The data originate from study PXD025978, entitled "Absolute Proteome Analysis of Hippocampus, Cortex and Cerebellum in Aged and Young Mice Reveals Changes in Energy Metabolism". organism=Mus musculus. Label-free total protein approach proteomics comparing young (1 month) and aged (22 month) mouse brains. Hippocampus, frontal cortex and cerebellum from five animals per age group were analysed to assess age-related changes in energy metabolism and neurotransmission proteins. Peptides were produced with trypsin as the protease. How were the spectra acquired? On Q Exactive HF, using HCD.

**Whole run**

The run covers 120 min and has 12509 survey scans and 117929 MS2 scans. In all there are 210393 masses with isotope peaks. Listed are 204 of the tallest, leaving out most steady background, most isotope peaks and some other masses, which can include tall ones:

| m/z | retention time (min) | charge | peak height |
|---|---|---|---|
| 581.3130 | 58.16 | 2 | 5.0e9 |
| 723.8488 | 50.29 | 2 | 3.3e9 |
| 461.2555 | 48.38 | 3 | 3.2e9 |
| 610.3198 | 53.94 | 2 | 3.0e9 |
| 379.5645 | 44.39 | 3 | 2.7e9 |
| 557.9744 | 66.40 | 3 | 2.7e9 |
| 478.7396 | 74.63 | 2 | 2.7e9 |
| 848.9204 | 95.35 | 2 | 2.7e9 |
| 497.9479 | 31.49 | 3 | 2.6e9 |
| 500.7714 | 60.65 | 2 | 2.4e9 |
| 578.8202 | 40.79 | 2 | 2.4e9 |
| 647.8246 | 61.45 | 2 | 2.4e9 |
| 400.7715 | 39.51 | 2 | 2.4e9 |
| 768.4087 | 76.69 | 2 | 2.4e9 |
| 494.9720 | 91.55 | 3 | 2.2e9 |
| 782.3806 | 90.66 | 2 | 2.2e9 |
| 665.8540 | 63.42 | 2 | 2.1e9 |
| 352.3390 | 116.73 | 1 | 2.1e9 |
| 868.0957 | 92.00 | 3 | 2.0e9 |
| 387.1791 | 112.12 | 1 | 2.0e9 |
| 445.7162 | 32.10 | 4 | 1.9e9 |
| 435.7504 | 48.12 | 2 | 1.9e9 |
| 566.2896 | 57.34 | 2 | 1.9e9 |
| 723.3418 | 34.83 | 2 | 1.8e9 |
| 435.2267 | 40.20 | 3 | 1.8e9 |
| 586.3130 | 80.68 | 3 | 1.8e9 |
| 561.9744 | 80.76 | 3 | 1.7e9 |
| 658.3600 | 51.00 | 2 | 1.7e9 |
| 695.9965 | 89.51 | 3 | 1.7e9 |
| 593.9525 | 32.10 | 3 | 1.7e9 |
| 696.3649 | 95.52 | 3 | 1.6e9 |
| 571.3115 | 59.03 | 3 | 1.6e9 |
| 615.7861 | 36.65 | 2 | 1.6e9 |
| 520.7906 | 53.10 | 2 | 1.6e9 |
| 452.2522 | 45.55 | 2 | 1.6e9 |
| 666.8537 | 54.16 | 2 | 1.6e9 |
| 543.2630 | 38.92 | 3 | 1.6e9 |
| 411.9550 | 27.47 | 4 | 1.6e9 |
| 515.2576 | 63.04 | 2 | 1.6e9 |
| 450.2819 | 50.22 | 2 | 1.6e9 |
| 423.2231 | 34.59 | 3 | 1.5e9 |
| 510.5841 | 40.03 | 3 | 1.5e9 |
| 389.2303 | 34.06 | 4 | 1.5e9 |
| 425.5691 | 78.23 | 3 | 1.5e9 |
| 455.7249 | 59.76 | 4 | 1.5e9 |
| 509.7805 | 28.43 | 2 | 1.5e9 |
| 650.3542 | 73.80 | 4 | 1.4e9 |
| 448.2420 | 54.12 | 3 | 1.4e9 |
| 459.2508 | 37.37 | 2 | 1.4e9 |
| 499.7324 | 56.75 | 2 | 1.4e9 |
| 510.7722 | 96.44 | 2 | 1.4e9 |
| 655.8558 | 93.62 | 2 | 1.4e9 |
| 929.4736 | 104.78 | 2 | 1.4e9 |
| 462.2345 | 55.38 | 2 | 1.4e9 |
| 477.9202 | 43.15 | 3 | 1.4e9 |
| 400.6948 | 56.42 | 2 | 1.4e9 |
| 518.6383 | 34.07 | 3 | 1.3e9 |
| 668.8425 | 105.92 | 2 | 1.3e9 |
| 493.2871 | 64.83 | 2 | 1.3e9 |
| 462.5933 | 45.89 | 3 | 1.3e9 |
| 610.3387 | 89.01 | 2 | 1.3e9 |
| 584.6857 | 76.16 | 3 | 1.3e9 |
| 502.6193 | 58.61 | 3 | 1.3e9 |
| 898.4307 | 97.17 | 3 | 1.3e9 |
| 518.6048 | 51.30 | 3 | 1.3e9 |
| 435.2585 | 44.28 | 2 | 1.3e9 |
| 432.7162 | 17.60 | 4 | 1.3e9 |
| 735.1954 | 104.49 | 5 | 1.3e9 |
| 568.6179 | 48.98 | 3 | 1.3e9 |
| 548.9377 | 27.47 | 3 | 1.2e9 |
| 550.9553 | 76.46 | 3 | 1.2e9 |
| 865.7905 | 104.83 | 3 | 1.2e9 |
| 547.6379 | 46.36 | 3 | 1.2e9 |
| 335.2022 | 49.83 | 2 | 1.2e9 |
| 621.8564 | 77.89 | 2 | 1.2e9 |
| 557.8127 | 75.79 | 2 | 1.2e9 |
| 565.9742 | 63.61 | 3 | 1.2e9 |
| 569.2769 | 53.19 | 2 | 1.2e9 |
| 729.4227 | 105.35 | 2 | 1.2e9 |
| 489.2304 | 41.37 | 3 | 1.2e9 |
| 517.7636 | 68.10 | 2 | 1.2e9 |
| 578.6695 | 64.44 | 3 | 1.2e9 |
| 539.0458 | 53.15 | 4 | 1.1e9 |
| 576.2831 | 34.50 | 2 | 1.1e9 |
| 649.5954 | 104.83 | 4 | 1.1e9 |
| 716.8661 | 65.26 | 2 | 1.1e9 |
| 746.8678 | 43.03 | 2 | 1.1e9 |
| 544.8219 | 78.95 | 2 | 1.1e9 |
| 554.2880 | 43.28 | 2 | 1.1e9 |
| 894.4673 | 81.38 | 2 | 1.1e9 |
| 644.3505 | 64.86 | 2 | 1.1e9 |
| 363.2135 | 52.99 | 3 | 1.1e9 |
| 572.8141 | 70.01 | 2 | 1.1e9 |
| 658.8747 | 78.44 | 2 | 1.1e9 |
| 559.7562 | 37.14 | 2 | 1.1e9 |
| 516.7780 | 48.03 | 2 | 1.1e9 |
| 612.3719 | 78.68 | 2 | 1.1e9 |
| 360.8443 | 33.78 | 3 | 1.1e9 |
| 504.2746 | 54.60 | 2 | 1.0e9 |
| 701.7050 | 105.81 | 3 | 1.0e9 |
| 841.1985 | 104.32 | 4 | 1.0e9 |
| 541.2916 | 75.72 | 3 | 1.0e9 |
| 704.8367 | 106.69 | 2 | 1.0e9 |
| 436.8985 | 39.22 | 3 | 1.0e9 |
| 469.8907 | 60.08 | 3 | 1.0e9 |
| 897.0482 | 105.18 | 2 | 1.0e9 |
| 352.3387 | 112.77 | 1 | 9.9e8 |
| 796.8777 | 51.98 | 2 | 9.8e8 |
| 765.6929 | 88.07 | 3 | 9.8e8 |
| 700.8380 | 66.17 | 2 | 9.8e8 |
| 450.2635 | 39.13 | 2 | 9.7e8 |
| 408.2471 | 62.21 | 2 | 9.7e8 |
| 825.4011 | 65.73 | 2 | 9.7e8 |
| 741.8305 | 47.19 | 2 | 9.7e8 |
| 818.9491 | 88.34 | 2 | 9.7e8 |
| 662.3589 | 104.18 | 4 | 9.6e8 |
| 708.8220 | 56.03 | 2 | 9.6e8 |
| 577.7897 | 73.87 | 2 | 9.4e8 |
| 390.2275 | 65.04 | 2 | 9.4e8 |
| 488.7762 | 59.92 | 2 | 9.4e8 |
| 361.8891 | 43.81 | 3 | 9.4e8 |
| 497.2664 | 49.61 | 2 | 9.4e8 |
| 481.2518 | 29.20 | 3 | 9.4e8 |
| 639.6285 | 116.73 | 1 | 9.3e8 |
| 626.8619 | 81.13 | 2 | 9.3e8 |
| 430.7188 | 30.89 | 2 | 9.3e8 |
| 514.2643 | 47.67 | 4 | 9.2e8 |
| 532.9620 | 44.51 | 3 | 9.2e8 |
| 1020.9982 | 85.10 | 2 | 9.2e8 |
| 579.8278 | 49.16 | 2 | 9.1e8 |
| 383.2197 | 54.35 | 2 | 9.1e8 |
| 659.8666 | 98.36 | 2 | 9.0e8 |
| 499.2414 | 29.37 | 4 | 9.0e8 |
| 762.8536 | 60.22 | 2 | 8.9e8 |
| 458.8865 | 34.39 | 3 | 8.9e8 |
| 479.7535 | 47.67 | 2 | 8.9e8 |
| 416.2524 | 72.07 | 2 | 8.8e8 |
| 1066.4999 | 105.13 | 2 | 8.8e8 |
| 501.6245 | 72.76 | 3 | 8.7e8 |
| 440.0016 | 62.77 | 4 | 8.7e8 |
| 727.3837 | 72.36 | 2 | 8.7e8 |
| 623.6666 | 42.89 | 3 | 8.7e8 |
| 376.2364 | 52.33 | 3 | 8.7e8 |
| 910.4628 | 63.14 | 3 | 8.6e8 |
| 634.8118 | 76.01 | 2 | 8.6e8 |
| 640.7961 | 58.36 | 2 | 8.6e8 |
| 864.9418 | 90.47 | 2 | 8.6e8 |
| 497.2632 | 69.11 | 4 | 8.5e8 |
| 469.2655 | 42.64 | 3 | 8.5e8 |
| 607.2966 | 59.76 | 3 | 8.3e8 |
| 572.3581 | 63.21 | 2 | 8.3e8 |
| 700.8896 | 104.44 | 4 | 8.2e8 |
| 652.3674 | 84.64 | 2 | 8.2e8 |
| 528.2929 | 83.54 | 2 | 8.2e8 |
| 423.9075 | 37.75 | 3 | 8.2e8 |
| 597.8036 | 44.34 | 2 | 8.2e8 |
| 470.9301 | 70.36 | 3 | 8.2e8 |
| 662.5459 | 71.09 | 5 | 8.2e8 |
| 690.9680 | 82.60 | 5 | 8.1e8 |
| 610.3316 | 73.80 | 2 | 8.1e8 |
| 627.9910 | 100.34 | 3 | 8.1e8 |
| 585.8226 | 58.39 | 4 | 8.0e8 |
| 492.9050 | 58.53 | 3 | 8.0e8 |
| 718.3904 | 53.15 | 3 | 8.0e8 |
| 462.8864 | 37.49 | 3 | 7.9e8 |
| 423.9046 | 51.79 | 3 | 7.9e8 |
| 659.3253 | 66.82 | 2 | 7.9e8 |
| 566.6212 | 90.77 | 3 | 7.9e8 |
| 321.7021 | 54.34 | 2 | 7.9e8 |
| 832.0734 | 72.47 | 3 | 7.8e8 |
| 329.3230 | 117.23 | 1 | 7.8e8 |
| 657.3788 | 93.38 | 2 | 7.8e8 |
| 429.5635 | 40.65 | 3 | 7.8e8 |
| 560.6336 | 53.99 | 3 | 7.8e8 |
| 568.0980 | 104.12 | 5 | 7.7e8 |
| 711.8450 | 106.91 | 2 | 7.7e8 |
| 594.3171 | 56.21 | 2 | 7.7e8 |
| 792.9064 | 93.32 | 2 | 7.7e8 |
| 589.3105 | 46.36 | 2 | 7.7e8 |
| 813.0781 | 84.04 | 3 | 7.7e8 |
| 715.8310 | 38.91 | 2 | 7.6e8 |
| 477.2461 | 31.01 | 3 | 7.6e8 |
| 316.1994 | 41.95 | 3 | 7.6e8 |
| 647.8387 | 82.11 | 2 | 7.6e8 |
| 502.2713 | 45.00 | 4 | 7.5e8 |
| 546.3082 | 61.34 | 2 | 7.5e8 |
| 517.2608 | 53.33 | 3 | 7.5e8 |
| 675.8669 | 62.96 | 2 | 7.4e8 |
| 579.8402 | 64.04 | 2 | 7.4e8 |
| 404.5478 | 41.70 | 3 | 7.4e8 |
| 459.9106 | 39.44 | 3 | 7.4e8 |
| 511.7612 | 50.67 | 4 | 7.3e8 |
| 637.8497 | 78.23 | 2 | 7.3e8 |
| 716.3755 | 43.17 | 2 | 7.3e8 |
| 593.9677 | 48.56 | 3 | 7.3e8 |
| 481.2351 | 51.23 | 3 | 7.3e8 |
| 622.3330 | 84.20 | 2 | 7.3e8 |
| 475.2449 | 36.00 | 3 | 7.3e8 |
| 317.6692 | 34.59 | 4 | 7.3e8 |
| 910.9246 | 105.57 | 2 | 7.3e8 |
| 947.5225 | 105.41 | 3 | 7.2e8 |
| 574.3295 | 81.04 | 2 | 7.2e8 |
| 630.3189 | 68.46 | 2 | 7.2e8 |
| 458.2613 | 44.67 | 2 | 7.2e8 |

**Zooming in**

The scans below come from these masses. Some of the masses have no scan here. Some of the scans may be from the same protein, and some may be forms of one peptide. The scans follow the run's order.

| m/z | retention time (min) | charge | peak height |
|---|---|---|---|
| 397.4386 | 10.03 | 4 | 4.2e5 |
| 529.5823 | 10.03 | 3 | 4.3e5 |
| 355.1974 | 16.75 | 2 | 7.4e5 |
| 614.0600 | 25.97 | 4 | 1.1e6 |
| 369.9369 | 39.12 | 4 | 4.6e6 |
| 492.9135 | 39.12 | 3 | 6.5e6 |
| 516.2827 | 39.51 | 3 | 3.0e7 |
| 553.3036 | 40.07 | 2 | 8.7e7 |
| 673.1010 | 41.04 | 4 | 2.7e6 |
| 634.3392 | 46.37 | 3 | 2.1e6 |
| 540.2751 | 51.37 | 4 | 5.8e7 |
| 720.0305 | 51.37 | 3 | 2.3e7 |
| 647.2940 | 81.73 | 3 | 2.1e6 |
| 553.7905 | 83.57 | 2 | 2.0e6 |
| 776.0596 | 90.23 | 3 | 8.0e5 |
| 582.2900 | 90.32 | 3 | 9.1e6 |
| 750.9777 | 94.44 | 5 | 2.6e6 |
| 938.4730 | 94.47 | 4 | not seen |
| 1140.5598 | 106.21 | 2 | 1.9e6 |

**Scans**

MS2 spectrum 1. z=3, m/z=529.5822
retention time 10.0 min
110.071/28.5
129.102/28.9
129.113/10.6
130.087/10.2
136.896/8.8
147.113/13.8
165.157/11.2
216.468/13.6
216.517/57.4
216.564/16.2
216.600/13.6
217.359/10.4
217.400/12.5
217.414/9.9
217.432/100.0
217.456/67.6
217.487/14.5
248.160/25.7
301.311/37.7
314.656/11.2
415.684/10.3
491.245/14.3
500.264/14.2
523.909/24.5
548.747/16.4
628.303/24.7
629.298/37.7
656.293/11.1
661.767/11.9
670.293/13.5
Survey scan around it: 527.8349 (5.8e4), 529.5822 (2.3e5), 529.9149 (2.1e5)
Top candidate: NRTQEQCVHNETK, high
Peak labels: 110.071 -> H immonium | 129.102 -> y1-18 | 129.113 -> R immonium | 130.087 -> y1-17 | 147.113 -> y1 | 248.160 -> y2 | 314.656 -> y5(2+) | 491.245 -> y4 | 500.264 -> b4 | 523.909 -> prec-17(3+) | 548.747 -> b9(2+) | 628.303 -> y5 | 629.298 -> b5 | 670.293 -> b11(2+)

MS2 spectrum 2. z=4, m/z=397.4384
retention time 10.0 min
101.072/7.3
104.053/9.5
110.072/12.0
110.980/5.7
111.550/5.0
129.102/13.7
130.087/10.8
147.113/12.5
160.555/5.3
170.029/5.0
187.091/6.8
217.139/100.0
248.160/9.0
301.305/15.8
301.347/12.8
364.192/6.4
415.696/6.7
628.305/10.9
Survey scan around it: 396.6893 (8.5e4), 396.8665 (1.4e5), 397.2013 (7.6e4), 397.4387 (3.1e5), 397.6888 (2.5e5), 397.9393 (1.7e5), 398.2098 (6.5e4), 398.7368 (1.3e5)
Same neutral mass as scan 1, at another charge and at about the same time. Shared peaks include scan 1's y1, y2 and y5.
Top candidate: NRTQEQCVHNETK, fairly high
Peak labels: 101.072 -> Q immonium | 110.072 -> H immonium | 129.102 -> y1-18 | 130.087 -> y1-17 | 147.113 -> y1 | 248.160 -> y2 | 364.192 -> y6(2+) | 415.696 -> y7(2+) | 628.305 -> y5

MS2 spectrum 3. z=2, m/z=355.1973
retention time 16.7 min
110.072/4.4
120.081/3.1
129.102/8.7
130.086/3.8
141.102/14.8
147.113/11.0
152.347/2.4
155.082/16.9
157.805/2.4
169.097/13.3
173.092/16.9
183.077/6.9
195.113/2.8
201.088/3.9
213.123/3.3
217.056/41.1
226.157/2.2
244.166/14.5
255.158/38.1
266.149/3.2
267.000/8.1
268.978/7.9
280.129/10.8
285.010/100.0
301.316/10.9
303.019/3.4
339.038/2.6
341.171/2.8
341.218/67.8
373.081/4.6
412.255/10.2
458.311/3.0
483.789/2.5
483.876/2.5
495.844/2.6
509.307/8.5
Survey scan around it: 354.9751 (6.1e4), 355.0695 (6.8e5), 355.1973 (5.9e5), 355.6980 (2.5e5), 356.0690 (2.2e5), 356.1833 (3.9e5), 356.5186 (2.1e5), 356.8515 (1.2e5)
Top candidate: EAPAPPK, high
Peak labels: 129.102 -> y1-18 | 130.086 -> y1-17 | 141.102 -> internal AP-28 | 147.113 -> y1 | 169.097 -> internal AP | 173.092 -> a2 | 183.077 -> b2-18 | 195.113 -> internal PP | 201.088 -> b2 | 226.157 -> y2-18 | 244.166 -> y2 | 255.158 -> y5(2+) | 266.149 -> internal PAP | 280.129 -> b3-18 | 341.218 -> y3 | 412.255 -> y4 | 509.307 -> y5

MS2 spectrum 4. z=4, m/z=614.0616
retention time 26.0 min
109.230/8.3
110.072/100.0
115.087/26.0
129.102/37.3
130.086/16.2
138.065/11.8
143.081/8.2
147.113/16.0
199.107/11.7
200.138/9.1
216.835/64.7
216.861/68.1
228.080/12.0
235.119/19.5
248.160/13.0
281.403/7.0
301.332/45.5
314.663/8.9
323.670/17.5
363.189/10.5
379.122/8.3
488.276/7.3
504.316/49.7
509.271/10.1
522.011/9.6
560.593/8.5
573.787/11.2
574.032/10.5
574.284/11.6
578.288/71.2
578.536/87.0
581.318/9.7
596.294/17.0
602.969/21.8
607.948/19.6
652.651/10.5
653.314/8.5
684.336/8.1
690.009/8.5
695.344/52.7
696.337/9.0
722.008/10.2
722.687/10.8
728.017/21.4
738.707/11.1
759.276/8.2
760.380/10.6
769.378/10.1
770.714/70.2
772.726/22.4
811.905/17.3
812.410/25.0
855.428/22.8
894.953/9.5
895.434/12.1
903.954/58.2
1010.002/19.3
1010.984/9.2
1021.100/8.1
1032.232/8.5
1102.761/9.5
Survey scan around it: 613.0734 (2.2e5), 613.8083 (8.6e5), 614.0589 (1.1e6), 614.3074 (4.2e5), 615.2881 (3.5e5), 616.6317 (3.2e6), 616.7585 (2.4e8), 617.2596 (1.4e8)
Top candidate: HPAKPDPSGECNPDLRLRGHQK selected as M+1, fairly high
Peak labels: 110.072 -> H immonium | 129.102 -> y1-18 | 130.086 -> y1-17 | 147.113 -> y1 | 235.119 -> b2 | 314.663 -> b6-18(2+) | 323.670 -> b6(2+) | 363.189 -> b7-18(2+) | 504.316 -> y8(2+) | 509.271 -> internal PAKPD | 602.969 -> y16(3+) | 769.378 -> b21(3+) | 811.905 -> y14(2+) | 812.410 -> b8-18 | 855.428 -> y15(2+) | 894.953 -> y16-18(2+) | 895.434 -> y16-17(2+) | 903.954 -> y16(2+) | 1010.002 -> y18(2+)

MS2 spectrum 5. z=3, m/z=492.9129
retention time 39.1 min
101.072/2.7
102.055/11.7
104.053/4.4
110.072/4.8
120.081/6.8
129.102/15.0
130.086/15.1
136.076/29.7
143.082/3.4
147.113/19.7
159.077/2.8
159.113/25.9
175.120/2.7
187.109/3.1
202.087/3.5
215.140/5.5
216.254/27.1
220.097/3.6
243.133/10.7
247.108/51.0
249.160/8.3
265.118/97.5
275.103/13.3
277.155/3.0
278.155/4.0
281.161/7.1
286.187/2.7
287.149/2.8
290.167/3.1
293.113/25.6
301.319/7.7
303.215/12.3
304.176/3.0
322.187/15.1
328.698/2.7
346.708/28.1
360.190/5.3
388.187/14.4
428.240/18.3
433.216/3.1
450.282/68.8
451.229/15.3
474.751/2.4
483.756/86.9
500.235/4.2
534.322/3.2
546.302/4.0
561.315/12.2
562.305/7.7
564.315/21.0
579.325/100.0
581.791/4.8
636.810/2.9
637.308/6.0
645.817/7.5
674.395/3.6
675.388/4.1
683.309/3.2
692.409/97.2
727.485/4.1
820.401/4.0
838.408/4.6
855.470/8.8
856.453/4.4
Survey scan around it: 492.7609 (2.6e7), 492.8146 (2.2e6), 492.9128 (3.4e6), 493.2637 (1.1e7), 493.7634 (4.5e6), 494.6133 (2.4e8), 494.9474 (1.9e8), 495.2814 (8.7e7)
Top candidate: SVQHRDFELSMK, fairly high
Peak labels: 101.072 -> Q immonium | 102.055 -> E immonium | 104.053 -> M immonium | 110.072 -> H immonium | 120.081 -> F immonium | 129.102 -> y1-18 | 130.086 -> y1-17 | 147.113 -> y1 | 159.113 -> a2 | 187.109 -> b2 | 278.155 -> y2 | 500.235 -> b8(2+) | 581.791 -> y9(2+) | 636.810 -> y10-18(2+) | 637.308 -> y10-17(2+) | 645.817 -> y10(2+)
Probably co-isolated: EYLEFRK/2 at m/z 492.76, with 293.113 -> b2 | 303.215 -> y2 | 450.282 -> y3 | 579.325 -> y4 | 692.409 -> y5 | 838.408 -> b6 | 855.470 -> y6

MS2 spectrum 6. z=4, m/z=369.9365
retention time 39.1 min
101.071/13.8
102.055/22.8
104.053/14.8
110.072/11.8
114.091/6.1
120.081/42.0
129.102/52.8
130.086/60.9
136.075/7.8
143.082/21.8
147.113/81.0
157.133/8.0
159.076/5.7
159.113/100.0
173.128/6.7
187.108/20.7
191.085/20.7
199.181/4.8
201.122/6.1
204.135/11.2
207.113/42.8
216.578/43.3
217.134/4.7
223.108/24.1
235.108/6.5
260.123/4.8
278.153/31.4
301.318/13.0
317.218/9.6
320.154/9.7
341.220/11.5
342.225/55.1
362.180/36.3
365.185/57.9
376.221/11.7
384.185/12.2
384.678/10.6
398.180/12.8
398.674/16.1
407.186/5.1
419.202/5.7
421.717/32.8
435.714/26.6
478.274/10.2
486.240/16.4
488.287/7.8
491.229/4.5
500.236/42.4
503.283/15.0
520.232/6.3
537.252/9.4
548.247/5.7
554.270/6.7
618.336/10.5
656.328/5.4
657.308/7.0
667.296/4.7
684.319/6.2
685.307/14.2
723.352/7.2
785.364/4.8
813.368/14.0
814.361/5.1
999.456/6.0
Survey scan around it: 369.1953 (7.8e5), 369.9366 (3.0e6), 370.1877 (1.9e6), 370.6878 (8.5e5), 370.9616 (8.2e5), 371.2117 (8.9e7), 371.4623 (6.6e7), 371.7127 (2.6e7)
The same neutral mass as scan 5, at another charge and at about the same time. Recurring here: that scan's b2, b8(2+), y1 and y2.
Top candidate: SVQHRDFELSMK, high
Peak labels: 101.071 -> Q immonium | 102.055 -> E immonium | 104.053 -> M immonium | 110.072 -> H immonium | 120.081 -> F immonium | 129.102 -> y1-18 | 130.086 -> y1-17 | 147.113 -> y1 | 159.113 -> a2 | 173.128 -> internal LS-28 | 187.108 -> b2 | 201.122 -> internal LS | 278.153 -> y2 | 362.180 -> b6(2+) | 365.185 -> y3 | 419.202 -> internal RDF | 435.714 -> b7(2+) | 478.274 -> y4 | 491.229 -> b8-18(2+) | 500.236 -> b8(2+) | 537.252 -> internal QHRD | 548.247 -> internal RDFE | 723.352 -> b6 | 999.456 -> b8

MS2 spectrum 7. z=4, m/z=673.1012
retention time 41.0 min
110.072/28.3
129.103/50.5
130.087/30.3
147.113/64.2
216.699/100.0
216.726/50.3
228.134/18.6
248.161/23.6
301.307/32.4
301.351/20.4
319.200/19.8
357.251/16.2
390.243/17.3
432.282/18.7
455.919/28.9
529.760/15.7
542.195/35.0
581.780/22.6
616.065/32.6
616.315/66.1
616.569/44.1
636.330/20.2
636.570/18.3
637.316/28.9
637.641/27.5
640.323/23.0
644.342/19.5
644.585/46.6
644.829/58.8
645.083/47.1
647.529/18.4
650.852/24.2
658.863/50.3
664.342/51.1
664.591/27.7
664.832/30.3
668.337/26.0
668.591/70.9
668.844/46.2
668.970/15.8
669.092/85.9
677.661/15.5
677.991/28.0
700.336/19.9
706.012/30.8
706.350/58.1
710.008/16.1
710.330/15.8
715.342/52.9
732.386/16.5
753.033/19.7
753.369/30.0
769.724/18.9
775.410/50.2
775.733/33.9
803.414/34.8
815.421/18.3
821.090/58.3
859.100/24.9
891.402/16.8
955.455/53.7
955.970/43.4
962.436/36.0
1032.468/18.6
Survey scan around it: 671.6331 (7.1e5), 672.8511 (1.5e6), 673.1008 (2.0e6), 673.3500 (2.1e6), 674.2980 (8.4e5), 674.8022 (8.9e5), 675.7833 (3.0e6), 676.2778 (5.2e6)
Top candidate: INHEGEVNRARYMPQNPHIIATK selected as M+1, fairly high
Peak labels: 110.072 -> H immonium | 129.103 -> y1-18 | 130.087 -> y1-17 | 147.113 -> y1 | 228.134 -> b2 | 248.161 -> y2 | 319.200 -> y3 | 390.243 -> y7(2+) | 432.282 -> y4 | 616.065 -> y21(4+) | 616.315 -> y21(4+) M+1 | 616.569 -> y21(4+) M+2 | 637.316 -> b16(3+) | 668.337 -> prec-18(4+) | 668.591 -> prec-17(4+) | 668.844 -> prec-17(4+) M+1 | 669.092 -> prec-17(4+) M+2 | 715.342 -> b18(3+) | 732.386 -> y19(3+) | 753.033 -> b19(3+) | 753.369 -> b19(3+) M+1 | 775.410 -> y20(3+) | 821.090 -> y21(3+) | 859.100 -> y22(3+) | 955.455 -> b16(2+) | 1032.468 -> b9-17

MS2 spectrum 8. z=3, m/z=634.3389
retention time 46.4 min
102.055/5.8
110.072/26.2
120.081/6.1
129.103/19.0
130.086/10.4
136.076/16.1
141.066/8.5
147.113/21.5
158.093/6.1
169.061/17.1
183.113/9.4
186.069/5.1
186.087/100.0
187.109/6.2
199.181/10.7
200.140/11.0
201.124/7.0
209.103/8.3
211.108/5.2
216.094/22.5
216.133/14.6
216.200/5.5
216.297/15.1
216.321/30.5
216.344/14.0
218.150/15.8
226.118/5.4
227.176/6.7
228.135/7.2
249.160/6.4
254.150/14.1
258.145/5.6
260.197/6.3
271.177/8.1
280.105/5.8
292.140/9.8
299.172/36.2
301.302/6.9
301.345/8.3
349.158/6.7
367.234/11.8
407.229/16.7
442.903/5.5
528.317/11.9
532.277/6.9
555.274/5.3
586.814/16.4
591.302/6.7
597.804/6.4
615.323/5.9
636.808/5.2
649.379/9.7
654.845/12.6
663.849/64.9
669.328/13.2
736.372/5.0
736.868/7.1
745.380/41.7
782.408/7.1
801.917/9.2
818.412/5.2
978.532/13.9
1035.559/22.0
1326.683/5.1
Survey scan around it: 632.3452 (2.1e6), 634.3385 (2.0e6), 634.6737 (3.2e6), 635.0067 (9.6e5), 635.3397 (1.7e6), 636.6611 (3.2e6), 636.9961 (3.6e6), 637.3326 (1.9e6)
Top candidate: ANIIYPGHGPVIHNAEAK, high
Peak labels: 102.055 -> E immonium | 110.072 -> H immonium | 129.103 -> y1-18 | 130.086 -> y1-17 | 136.076 -> Y immonium | 147.113 -> y1 | 158.093 -> a2 | 169.061 -> b2-17 | 186.087 -> b2 | 199.181 -> internal II-28 | 200.140 -> y2-18 | 201.124 -> y2-17 | 218.150 -> y2 | 227.176 -> internal II | 228.135 -> internal NI | 254.150 -> internal GPV | 271.177 -> a3 | 292.140 -> internal PGH | 299.172 -> b3 | 367.234 -> internal GPVI | 532.277 -> y5 | 586.814 -> y11(2+) | 615.323 -> y12(2+) | 654.845 -> y13-18(2+) | 663.849 -> y13(2+) | 669.328 -> y6 | 736.372 -> y14-18(2+) | 736.868 -> y14-17(2+) | 745.380 -> y14(2+) | 782.408 -> y7 | 801.917 -> y15(2+) | 978.532 -> y9 | 1035.559 -> y10 | 1326.683 -> y13

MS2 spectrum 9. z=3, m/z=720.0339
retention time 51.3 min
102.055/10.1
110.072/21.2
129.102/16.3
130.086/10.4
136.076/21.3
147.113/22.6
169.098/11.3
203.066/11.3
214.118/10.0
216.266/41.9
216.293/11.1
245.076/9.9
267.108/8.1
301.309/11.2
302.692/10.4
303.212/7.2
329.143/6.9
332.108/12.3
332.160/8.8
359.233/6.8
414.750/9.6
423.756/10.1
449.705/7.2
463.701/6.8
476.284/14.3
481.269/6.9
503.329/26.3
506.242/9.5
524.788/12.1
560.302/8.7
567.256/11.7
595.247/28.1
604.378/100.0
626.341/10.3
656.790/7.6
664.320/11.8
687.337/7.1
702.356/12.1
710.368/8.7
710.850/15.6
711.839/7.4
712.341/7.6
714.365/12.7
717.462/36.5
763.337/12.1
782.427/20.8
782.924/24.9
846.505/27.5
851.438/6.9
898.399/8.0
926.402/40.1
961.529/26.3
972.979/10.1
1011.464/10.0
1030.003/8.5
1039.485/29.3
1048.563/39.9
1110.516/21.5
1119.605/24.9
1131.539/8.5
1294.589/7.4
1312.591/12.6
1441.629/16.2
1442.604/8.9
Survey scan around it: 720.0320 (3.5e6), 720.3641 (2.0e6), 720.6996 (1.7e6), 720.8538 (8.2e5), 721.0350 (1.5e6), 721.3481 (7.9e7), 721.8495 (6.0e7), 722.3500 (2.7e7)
Top candidate: VNDEHPAYLASDEITTVRK, high
Peak labels: 102.055 -> E immonium | 110.072 -> H immonium | 129.102 -> y1-18 | 130.086 -> y1-17 | 136.076 -> Y immonium | 147.113 -> y1 | 169.098 -> internal PA | 203.066 -> internal SD | 214.118 -> b2 | 245.076 -> internal DE | 267.108 -> internal EH | 302.692 -> y5(2+) | 303.212 -> y2 | 329.143 -> b3 | 332.108 -> internal SDE | 332.160 -> internal PAY | 359.233 -> y6(2+) | 414.750 -> y7-18(2+) | 423.756 -> y7(2+) | 463.701 -> b8(2+) | 481.269 -> y8(2+) | 503.329 -> y4 | 524.788 -> y9(2+) | 560.302 -> y10(2+) | 567.256 -> a5 | 595.247 -> b5 | 604.378 -> y5 | 656.790 -> b12(2+) | 714.365 -> prec-17(3+) | 717.462 -> y6 | 763.337 -> b7 | 782.427 -> y14(2+) | 782.924 -> y14(2+) M+1 | 846.505 -> y7 | 898.399 -> a8 | 926.402 -> b8 | 961.529 -> y8 | 972.979 -> y17(2+) | 1030.003 -> y18(2+) | 1039.485 -> b9 | 1048.563 -> y9 | 1110.516 -> b10 | 1119.605 -> y10 | 1312.591 -> b12 | 1441.629 -> b13

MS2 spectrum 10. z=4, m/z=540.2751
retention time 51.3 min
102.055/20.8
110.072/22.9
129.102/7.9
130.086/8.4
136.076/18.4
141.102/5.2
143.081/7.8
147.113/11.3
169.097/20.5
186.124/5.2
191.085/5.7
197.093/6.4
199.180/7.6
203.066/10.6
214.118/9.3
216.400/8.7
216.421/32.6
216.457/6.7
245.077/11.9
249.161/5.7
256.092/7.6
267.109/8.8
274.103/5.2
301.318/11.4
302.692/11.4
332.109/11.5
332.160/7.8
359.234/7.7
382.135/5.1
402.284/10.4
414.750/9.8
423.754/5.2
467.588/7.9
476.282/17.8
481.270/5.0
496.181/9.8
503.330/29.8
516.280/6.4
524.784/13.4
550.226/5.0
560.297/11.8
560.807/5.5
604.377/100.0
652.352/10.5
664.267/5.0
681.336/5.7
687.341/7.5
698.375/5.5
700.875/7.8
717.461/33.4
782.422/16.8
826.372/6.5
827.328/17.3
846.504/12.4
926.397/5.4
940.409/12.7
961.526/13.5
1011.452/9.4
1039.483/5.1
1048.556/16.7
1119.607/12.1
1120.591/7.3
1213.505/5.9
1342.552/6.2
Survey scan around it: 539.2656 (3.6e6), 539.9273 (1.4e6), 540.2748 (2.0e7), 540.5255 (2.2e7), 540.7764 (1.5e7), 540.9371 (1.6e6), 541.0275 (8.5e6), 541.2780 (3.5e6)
The same neutral mass as scan 9, at another charge and at about the same time. Recurring here: scan 9's y7, y7(2+), y8, y8(2+), y9, y9(2+), y10 and y14(2+).
Top candidate: VNDEHPAYLASDEITTVRK, high
Peak labels: 102.055 -> E immonium | 110.072 -> H immonium | 129.102 -> y1-18 | 130.086 -> y1-17 | 136.076 -> Y immonium | 141.102 -> internal PA-28 | 147.113 -> y1 | 169.097 -> internal PA | 186.124 -> a2 | 197.093 -> b2-17 | 203.066 -> internal SD | 214.118 -> b2 | 245.077 -> internal DE | 256.092 -> internal ASD-18 | 267.109 -> internal EH | 274.103 -> internal ASD | 302.692 -> y5(2+) | 332.109 -> internal SDE | 332.160 -> internal PAY | 359.234 -> y6(2+) | 382.135 -> internal DEH | 402.284 -> y3 | 414.750 -> y7-18(2+) | 423.754 -> y7(2+) | 481.270 -> y8(2+) | 496.181 -> internal NDEH | 503.330 -> y4 | 516.280 -> internal PAYLA | 524.784 -> y9(2+) | 604.377 -> y5 | 698.375 -> y12(2+) | 717.461 -> y6 | 782.422 -> y14(2+) | 846.504 -> y7 | 926.397 -> b8 | 961.526 -> y8 | 1039.483 -> b9 | 1048.556 -> y9 | 1119.607 -> y10

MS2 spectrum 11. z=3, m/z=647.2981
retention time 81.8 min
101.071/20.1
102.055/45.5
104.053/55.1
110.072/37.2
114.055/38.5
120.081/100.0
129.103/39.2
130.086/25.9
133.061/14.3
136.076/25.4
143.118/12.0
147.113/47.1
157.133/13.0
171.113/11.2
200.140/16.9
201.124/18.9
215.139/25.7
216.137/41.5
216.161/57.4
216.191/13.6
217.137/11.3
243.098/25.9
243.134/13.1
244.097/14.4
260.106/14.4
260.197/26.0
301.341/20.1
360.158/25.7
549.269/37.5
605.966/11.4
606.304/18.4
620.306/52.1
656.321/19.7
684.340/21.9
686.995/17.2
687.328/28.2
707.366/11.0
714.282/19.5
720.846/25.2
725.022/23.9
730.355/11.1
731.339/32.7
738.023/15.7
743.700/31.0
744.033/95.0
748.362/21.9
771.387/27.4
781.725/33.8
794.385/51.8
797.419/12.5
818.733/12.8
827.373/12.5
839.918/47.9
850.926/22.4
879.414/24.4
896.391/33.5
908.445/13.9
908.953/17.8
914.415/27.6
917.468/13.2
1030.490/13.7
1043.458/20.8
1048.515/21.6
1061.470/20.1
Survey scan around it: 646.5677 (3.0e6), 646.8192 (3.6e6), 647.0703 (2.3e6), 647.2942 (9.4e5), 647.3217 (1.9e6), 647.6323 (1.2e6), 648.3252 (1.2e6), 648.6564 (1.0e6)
Top candidate: ISSAHDCISFMQAGCELK, high
Peak labels: 101.071 -> Q immonium | 102.055 -> E immonium | 104.053 -> M immonium | 110.072 -> H immonium | 120.081 -> F immonium | 129.103 -> y1-18 | 130.086 -> y1-17 | 147.113 -> y1 | 201.124 -> b2 | 260.197 -> y2 | 549.269 -> y5 | 620.306 -> y6 | 714.282 -> b7 | 730.355 -> y7-18 | 731.339 -> y7-17 | 748.362 -> y7 | 827.373 -> b8 | 879.414 -> y8 | 896.391 -> b9-18 | 914.415 -> b9 | 1043.458 -> b10-18 | 1061.470 -> b10

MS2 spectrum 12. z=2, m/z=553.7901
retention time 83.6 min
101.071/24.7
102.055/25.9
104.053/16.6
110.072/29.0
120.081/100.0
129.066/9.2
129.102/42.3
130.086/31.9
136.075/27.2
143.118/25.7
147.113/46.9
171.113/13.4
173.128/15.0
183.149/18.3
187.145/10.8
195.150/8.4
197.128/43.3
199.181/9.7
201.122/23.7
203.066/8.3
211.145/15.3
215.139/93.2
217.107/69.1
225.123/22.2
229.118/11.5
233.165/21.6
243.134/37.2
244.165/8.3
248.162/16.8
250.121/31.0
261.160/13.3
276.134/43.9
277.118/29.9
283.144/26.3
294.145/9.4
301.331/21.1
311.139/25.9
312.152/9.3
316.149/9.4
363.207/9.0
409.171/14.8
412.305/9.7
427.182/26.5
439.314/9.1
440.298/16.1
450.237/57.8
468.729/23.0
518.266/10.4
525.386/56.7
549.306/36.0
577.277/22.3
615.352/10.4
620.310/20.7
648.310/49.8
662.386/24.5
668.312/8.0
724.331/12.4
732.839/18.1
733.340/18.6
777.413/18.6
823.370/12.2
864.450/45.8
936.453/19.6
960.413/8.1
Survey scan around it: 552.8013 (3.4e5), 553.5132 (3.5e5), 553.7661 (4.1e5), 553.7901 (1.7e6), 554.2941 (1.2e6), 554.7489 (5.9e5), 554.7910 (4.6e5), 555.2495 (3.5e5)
Top candidate: ELSDLVSICK, high
Peak labels: 102.055 -> a1 | 129.102 -> y1-18 | 130.086 -> y1-17 | 147.113 -> y1 | 215.139 -> a2 | 225.123 -> b2-18 | 243.134 -> b2 | 250.121 -> y2 | 312.152 -> b3-18 | 316.149 -> internal LSD | 363.207 -> y3 | 427.182 -> b4-18 | 450.237 -> y4 | 549.306 -> y5 | 662.386 -> y6 | 777.413 -> y7 | 864.450 -> y8

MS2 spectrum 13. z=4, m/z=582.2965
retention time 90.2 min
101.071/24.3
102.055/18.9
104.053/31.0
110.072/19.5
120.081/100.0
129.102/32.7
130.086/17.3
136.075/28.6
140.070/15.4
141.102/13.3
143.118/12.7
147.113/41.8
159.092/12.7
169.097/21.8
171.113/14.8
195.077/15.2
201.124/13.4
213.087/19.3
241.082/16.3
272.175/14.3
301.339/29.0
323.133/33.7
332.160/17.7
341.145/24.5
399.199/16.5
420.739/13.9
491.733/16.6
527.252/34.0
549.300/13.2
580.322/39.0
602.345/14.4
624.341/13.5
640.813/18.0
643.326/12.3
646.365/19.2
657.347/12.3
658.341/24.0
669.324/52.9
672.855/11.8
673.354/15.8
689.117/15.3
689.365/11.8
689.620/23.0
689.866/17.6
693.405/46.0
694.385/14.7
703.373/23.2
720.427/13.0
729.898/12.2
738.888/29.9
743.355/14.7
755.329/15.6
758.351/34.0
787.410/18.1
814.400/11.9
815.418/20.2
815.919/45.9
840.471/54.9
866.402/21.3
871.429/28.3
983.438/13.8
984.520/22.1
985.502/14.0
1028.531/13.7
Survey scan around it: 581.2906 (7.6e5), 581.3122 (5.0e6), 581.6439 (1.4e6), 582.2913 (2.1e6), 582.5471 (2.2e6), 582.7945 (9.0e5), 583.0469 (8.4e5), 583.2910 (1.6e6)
Top candidate: QESAERAIDALNGMFLNYRK, fairly high
Peak labels: 101.071 -> a1 | 102.055 -> E immonium | 104.053 -> M immonium | 120.081 -> F immonium | 129.102 -> y1-18 | 130.086 -> y1-17 | 136.075 -> Y immonium | 147.113 -> y1 | 241.082 -> b2-17 | 420.739 -> y6(2+) | 491.733 -> b9-18(2+) | 527.252 -> b10-18(2+) | 580.322 -> y4 | 640.813 -> b12-18(2+) | 669.324 -> b13-18(2+) | 693.405 -> y5 | 755.329 -> b7-17 | 840.471 -> y6 | 983.438 -> b9-17 | 1028.531 -> y8
Probably co-isolated: ETQAPAYLIDLMHDK/3 at m/z 582.29, with 399.199 -> y3 | 643.326 -> y5 | 758.351 -> y6 | 871.429 -> y7 | 984.520 -> y8

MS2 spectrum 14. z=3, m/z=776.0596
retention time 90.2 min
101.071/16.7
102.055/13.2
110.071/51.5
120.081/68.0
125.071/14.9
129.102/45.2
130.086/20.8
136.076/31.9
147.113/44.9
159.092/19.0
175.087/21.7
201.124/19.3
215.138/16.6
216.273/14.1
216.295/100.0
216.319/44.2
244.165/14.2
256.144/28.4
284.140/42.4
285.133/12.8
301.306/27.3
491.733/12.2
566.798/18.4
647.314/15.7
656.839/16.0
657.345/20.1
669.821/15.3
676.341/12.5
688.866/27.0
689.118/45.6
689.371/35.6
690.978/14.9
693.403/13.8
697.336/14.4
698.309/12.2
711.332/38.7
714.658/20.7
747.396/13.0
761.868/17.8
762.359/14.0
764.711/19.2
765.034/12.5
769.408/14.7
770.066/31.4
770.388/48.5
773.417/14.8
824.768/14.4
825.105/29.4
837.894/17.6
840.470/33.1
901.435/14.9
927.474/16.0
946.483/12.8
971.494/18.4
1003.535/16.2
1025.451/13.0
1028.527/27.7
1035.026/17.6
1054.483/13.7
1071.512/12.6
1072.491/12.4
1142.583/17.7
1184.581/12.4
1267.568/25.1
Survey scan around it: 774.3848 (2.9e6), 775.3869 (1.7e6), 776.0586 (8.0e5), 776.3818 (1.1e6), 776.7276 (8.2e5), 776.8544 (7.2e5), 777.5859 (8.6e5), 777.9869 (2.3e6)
The same neutral mass as scan 13, at another charge and at about the same time. Recurring here: that scan's y1, y5, y6 and y8.
Top candidate: QESAERAIDALNGMFLNYRK, fairly high
Peak labels: 101.071 -> a1 | 102.055 -> E immonium | 120.081 -> F immonium | 129.102 -> y1-18 | 130.086 -> y1-17 | 136.076 -> Y immonium | 147.113 -> y1 | 491.733 -> b9-18(2+) | 669.821 -> b13-17(2+) | 693.403 -> y5 | 769.408 -> y13-17(2+) | 770.066 -> prec-18(3+) | 770.388 -> prec-17(3+) | 840.470 -> y6 | 971.494 -> y7 | 1028.527 -> y8 | 1035.026 -> y18(2+) | 1054.483 -> b10-17 | 1071.512 -> b10 | 1142.583 -> y9 | 1184.581 -> b11

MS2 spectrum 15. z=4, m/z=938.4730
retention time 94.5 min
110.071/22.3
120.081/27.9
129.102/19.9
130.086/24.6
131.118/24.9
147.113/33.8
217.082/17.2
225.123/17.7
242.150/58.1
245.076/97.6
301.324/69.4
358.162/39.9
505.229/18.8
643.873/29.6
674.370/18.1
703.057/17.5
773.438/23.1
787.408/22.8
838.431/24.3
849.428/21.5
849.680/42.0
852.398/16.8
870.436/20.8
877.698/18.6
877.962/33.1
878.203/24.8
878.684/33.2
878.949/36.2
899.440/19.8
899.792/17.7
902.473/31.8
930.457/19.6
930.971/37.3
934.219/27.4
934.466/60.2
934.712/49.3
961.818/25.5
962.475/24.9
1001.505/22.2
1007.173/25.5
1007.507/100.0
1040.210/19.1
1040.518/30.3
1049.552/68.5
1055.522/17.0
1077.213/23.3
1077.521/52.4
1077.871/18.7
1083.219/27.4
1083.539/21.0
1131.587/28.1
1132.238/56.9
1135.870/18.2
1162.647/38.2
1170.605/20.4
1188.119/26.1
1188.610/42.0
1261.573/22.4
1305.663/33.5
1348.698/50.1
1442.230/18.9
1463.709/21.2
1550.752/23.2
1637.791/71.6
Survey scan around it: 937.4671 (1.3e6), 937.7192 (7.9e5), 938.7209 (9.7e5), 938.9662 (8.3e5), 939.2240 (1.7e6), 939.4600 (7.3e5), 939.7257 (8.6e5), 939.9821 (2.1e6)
Top candidate: DEIFQVHWSPHNETILASSGTDRRLNVWDLSK, fairly high
Peak labels: 110.071 -> H immonium | 120.081 -> F immonium | 129.102 -> y1-18 | 130.086 -> y1-17 | 147.113 -> y1 | 217.082 -> a2 | 245.076 -> b2 | 358.162 -> b3 | 505.229 -> b4 | 643.873 -> y10(2+) | 852.398 -> b7-17 | 870.436 -> y23(3+) | 934.219 -> prec-17(4+) | 934.466 -> prec-17(4+) M+1 | 934.712 -> prec-17(4+) M+2 | 1007.173 -> y26(3+) | 1040.210 -> y27(3+) | 1188.119 -> y21(2+) | 1188.610 -> y21(2+) M+1 | 1348.698 -> y24(2+)

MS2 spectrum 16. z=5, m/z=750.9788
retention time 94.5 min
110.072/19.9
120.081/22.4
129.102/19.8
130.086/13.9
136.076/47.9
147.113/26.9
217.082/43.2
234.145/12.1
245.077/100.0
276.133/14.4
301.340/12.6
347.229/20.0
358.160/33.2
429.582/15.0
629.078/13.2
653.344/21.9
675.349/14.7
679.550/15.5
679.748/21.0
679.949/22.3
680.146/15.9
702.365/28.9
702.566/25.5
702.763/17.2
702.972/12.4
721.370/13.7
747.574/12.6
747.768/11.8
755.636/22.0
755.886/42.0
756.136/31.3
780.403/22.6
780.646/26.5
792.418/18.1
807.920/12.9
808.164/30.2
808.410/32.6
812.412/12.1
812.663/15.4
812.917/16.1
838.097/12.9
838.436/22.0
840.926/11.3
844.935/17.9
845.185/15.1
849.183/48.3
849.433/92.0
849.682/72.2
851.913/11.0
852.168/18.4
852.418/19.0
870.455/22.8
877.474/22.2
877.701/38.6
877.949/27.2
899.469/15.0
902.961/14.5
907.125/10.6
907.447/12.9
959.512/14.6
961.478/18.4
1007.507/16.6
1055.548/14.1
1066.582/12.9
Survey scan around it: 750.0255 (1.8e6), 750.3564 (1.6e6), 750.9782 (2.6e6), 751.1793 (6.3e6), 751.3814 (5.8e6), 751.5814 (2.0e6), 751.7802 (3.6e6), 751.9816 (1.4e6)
Same neutral mass as scan 15, in a different charge state and at about the same time. Recurring here: that scan's b2, b3, y1 and y23(3+).
Top candidate: DEIFQVHWSPHNETILASSGTDRRLNVWDLSK, fairly high
Peak labels: 110.072 -> H immonium | 120.081 -> F immonium | 129.102 -> y1-18 | 130.086 -> y1-17 | 147.113 -> y1 | 217.082 -> a2 | 234.145 -> y2 | 245.077 -> b2 | 347.229 -> y3 | 358.160 -> b3 | 429.582 -> y10(3+) | 679.550 -> y29(5+) | 679.748 -> y29(5+) M+1 | 679.949 -> y29(5+) M+2 | 680.146 -> y29(5+) M+3 | 747.574 -> prec-17(5+) | 747.768 -> prec-17(5+) M+1 | 780.403 -> y13(2+) | 792.418 -> y21(3+) | 838.097 -> y22(3+) | 838.436 -> y22(3+) M+1 | 870.455 -> y23(3+) | 899.469 -> y24(3+) | 902.961 -> y16(2+) | 959.512 -> y17(2+) | 961.478 -> y25(3+) | 1066.582 -> y19(2+)

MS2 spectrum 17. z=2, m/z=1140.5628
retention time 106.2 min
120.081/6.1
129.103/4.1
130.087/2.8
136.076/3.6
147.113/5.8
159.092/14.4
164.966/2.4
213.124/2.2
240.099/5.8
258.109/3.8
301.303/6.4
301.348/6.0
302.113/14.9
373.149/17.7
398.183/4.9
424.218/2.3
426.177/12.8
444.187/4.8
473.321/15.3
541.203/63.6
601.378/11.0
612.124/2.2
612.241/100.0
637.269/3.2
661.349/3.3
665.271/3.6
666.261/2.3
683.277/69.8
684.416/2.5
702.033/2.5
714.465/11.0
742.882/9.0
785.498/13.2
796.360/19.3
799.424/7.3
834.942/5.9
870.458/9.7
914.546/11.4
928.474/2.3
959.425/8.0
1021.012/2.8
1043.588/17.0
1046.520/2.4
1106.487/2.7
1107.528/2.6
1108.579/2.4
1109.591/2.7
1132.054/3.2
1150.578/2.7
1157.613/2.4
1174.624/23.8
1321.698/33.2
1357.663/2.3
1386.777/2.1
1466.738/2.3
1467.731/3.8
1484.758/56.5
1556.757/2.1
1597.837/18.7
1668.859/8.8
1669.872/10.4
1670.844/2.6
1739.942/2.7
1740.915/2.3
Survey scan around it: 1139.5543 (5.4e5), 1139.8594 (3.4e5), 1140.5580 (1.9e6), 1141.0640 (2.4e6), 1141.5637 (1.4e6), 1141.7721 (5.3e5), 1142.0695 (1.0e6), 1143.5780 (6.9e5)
Top candidate: [-17.0265]-QQWDAAIYFMEEALQGRLK, high
Peak labels: 120.081 -> F immonium | 129.103 -> y1-18 | 130.087 -> y1-17 | 136.076 -> Y immonium | 147.113 -> y1 | 159.092 -> W immonium | 240.099 -> b2 | 258.109 -> internal DAA | 302.113 -> internal WD | 373.149 -> internal WDA | 398.183 -> a3 | 426.177 -> b3 | 444.187 -> internal WDAA | 473.321 -> y4 | 541.203 -> b4 | 601.378 -> y5 | 612.241 -> b5 | 661.349 -> y11(2+) | 665.271 -> b6-18 | 683.277 -> b6 | 714.465 -> y6 | 742.882 -> y12(2+) | 785.498 -> y7 | 796.360 -> b7 | 799.424 -> y13(2+) | 834.942 -> y14(2+) | 870.458 -> y15(2+) | 914.546 -> y8 | 959.425 -> b8 | 1021.012 -> y17(2+) | 1043.588 -> y9 | 1106.487 -> b9 | 1132.054 -> prec-17(2+) | 1174.624 -> y10 | 1321.698 -> y11 | 1466.738 -> y12-18 | 1467.731 -> y12-17 | 1484.758 -> y12 | 1597.837 -> y13 | 1668.859 -> y14 | 1669.872 -> y14 M+1

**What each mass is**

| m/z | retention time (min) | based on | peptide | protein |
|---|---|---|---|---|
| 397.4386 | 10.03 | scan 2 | NRTQEQCVHNETK | Opa1 |
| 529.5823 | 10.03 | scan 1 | NRTQEQCVHNETK | Opa1 |
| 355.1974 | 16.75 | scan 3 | EAPAPPK | Rpl23a |
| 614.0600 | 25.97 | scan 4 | HPAKPDPSGECNPDLRLRGHQK selected as M+1 | Rbbp7 |
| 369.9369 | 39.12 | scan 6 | SVQHRDFELSMK | Plcl1 |
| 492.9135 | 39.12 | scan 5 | SVQHRDFELSMK | Plcl1 |
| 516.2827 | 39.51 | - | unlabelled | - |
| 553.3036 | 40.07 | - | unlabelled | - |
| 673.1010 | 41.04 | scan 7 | INHEGEVNRARYMPQNPHIIATK selected as M+1 | Rbbp7 |
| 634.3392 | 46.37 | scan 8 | ANIIYPGHGPVIHNAEAK | Lactb2 |
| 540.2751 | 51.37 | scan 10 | VNDEHPAYLASDEITTVRK | Opa1 |
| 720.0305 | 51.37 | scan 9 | VNDEHPAYLASDEITTVRK | Opa1 |
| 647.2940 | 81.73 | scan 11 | ISSAHDCISFMQAGCELK | Plcl1 |
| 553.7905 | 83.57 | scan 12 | ELSDLVSICK | Plcl1 |
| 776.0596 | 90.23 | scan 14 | QESAERAIDALNGMFLNYRK | Pabpc1l2a |
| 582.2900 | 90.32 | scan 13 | QESAERAIDALNGMFLNYRK | Pabpc1l2a |
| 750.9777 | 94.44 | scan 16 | DEIFQVHWSPHNETILASSGTDRRLNVWDLSK | Rbbp7 |
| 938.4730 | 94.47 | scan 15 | DEIFQVHWSPHNETILASSGTDRRLNVWDLSK | Rbbp7 |
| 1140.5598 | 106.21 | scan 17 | [-17.0265]-QQWDAAIYFMEEALQGRLK | Opa1 |

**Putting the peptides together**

- Scans 1, 2, 9, 10 and 17: 3 peptides of Dynamin-like GTPase OPA1, mitochondrial (Opa1, P58281). These scans cover residues 739-757, 780-792 and 801-819 of its 960 residues.
- Scans 4, 7, 15 and 16: 3 peptides of Histone-binding protein RBBP7 (Rbbp7, Q60973). These scans cover residues 120-142, 156-177 and 317-348 of its 425 residues.
- Scans 5, 6, 11 and 12: 3 peptides of Inactive phospholipase C-like protein 1 (Plcl1, Q3USB7). These scans cover residues 106-123 and 585-606 of its 1096 residues.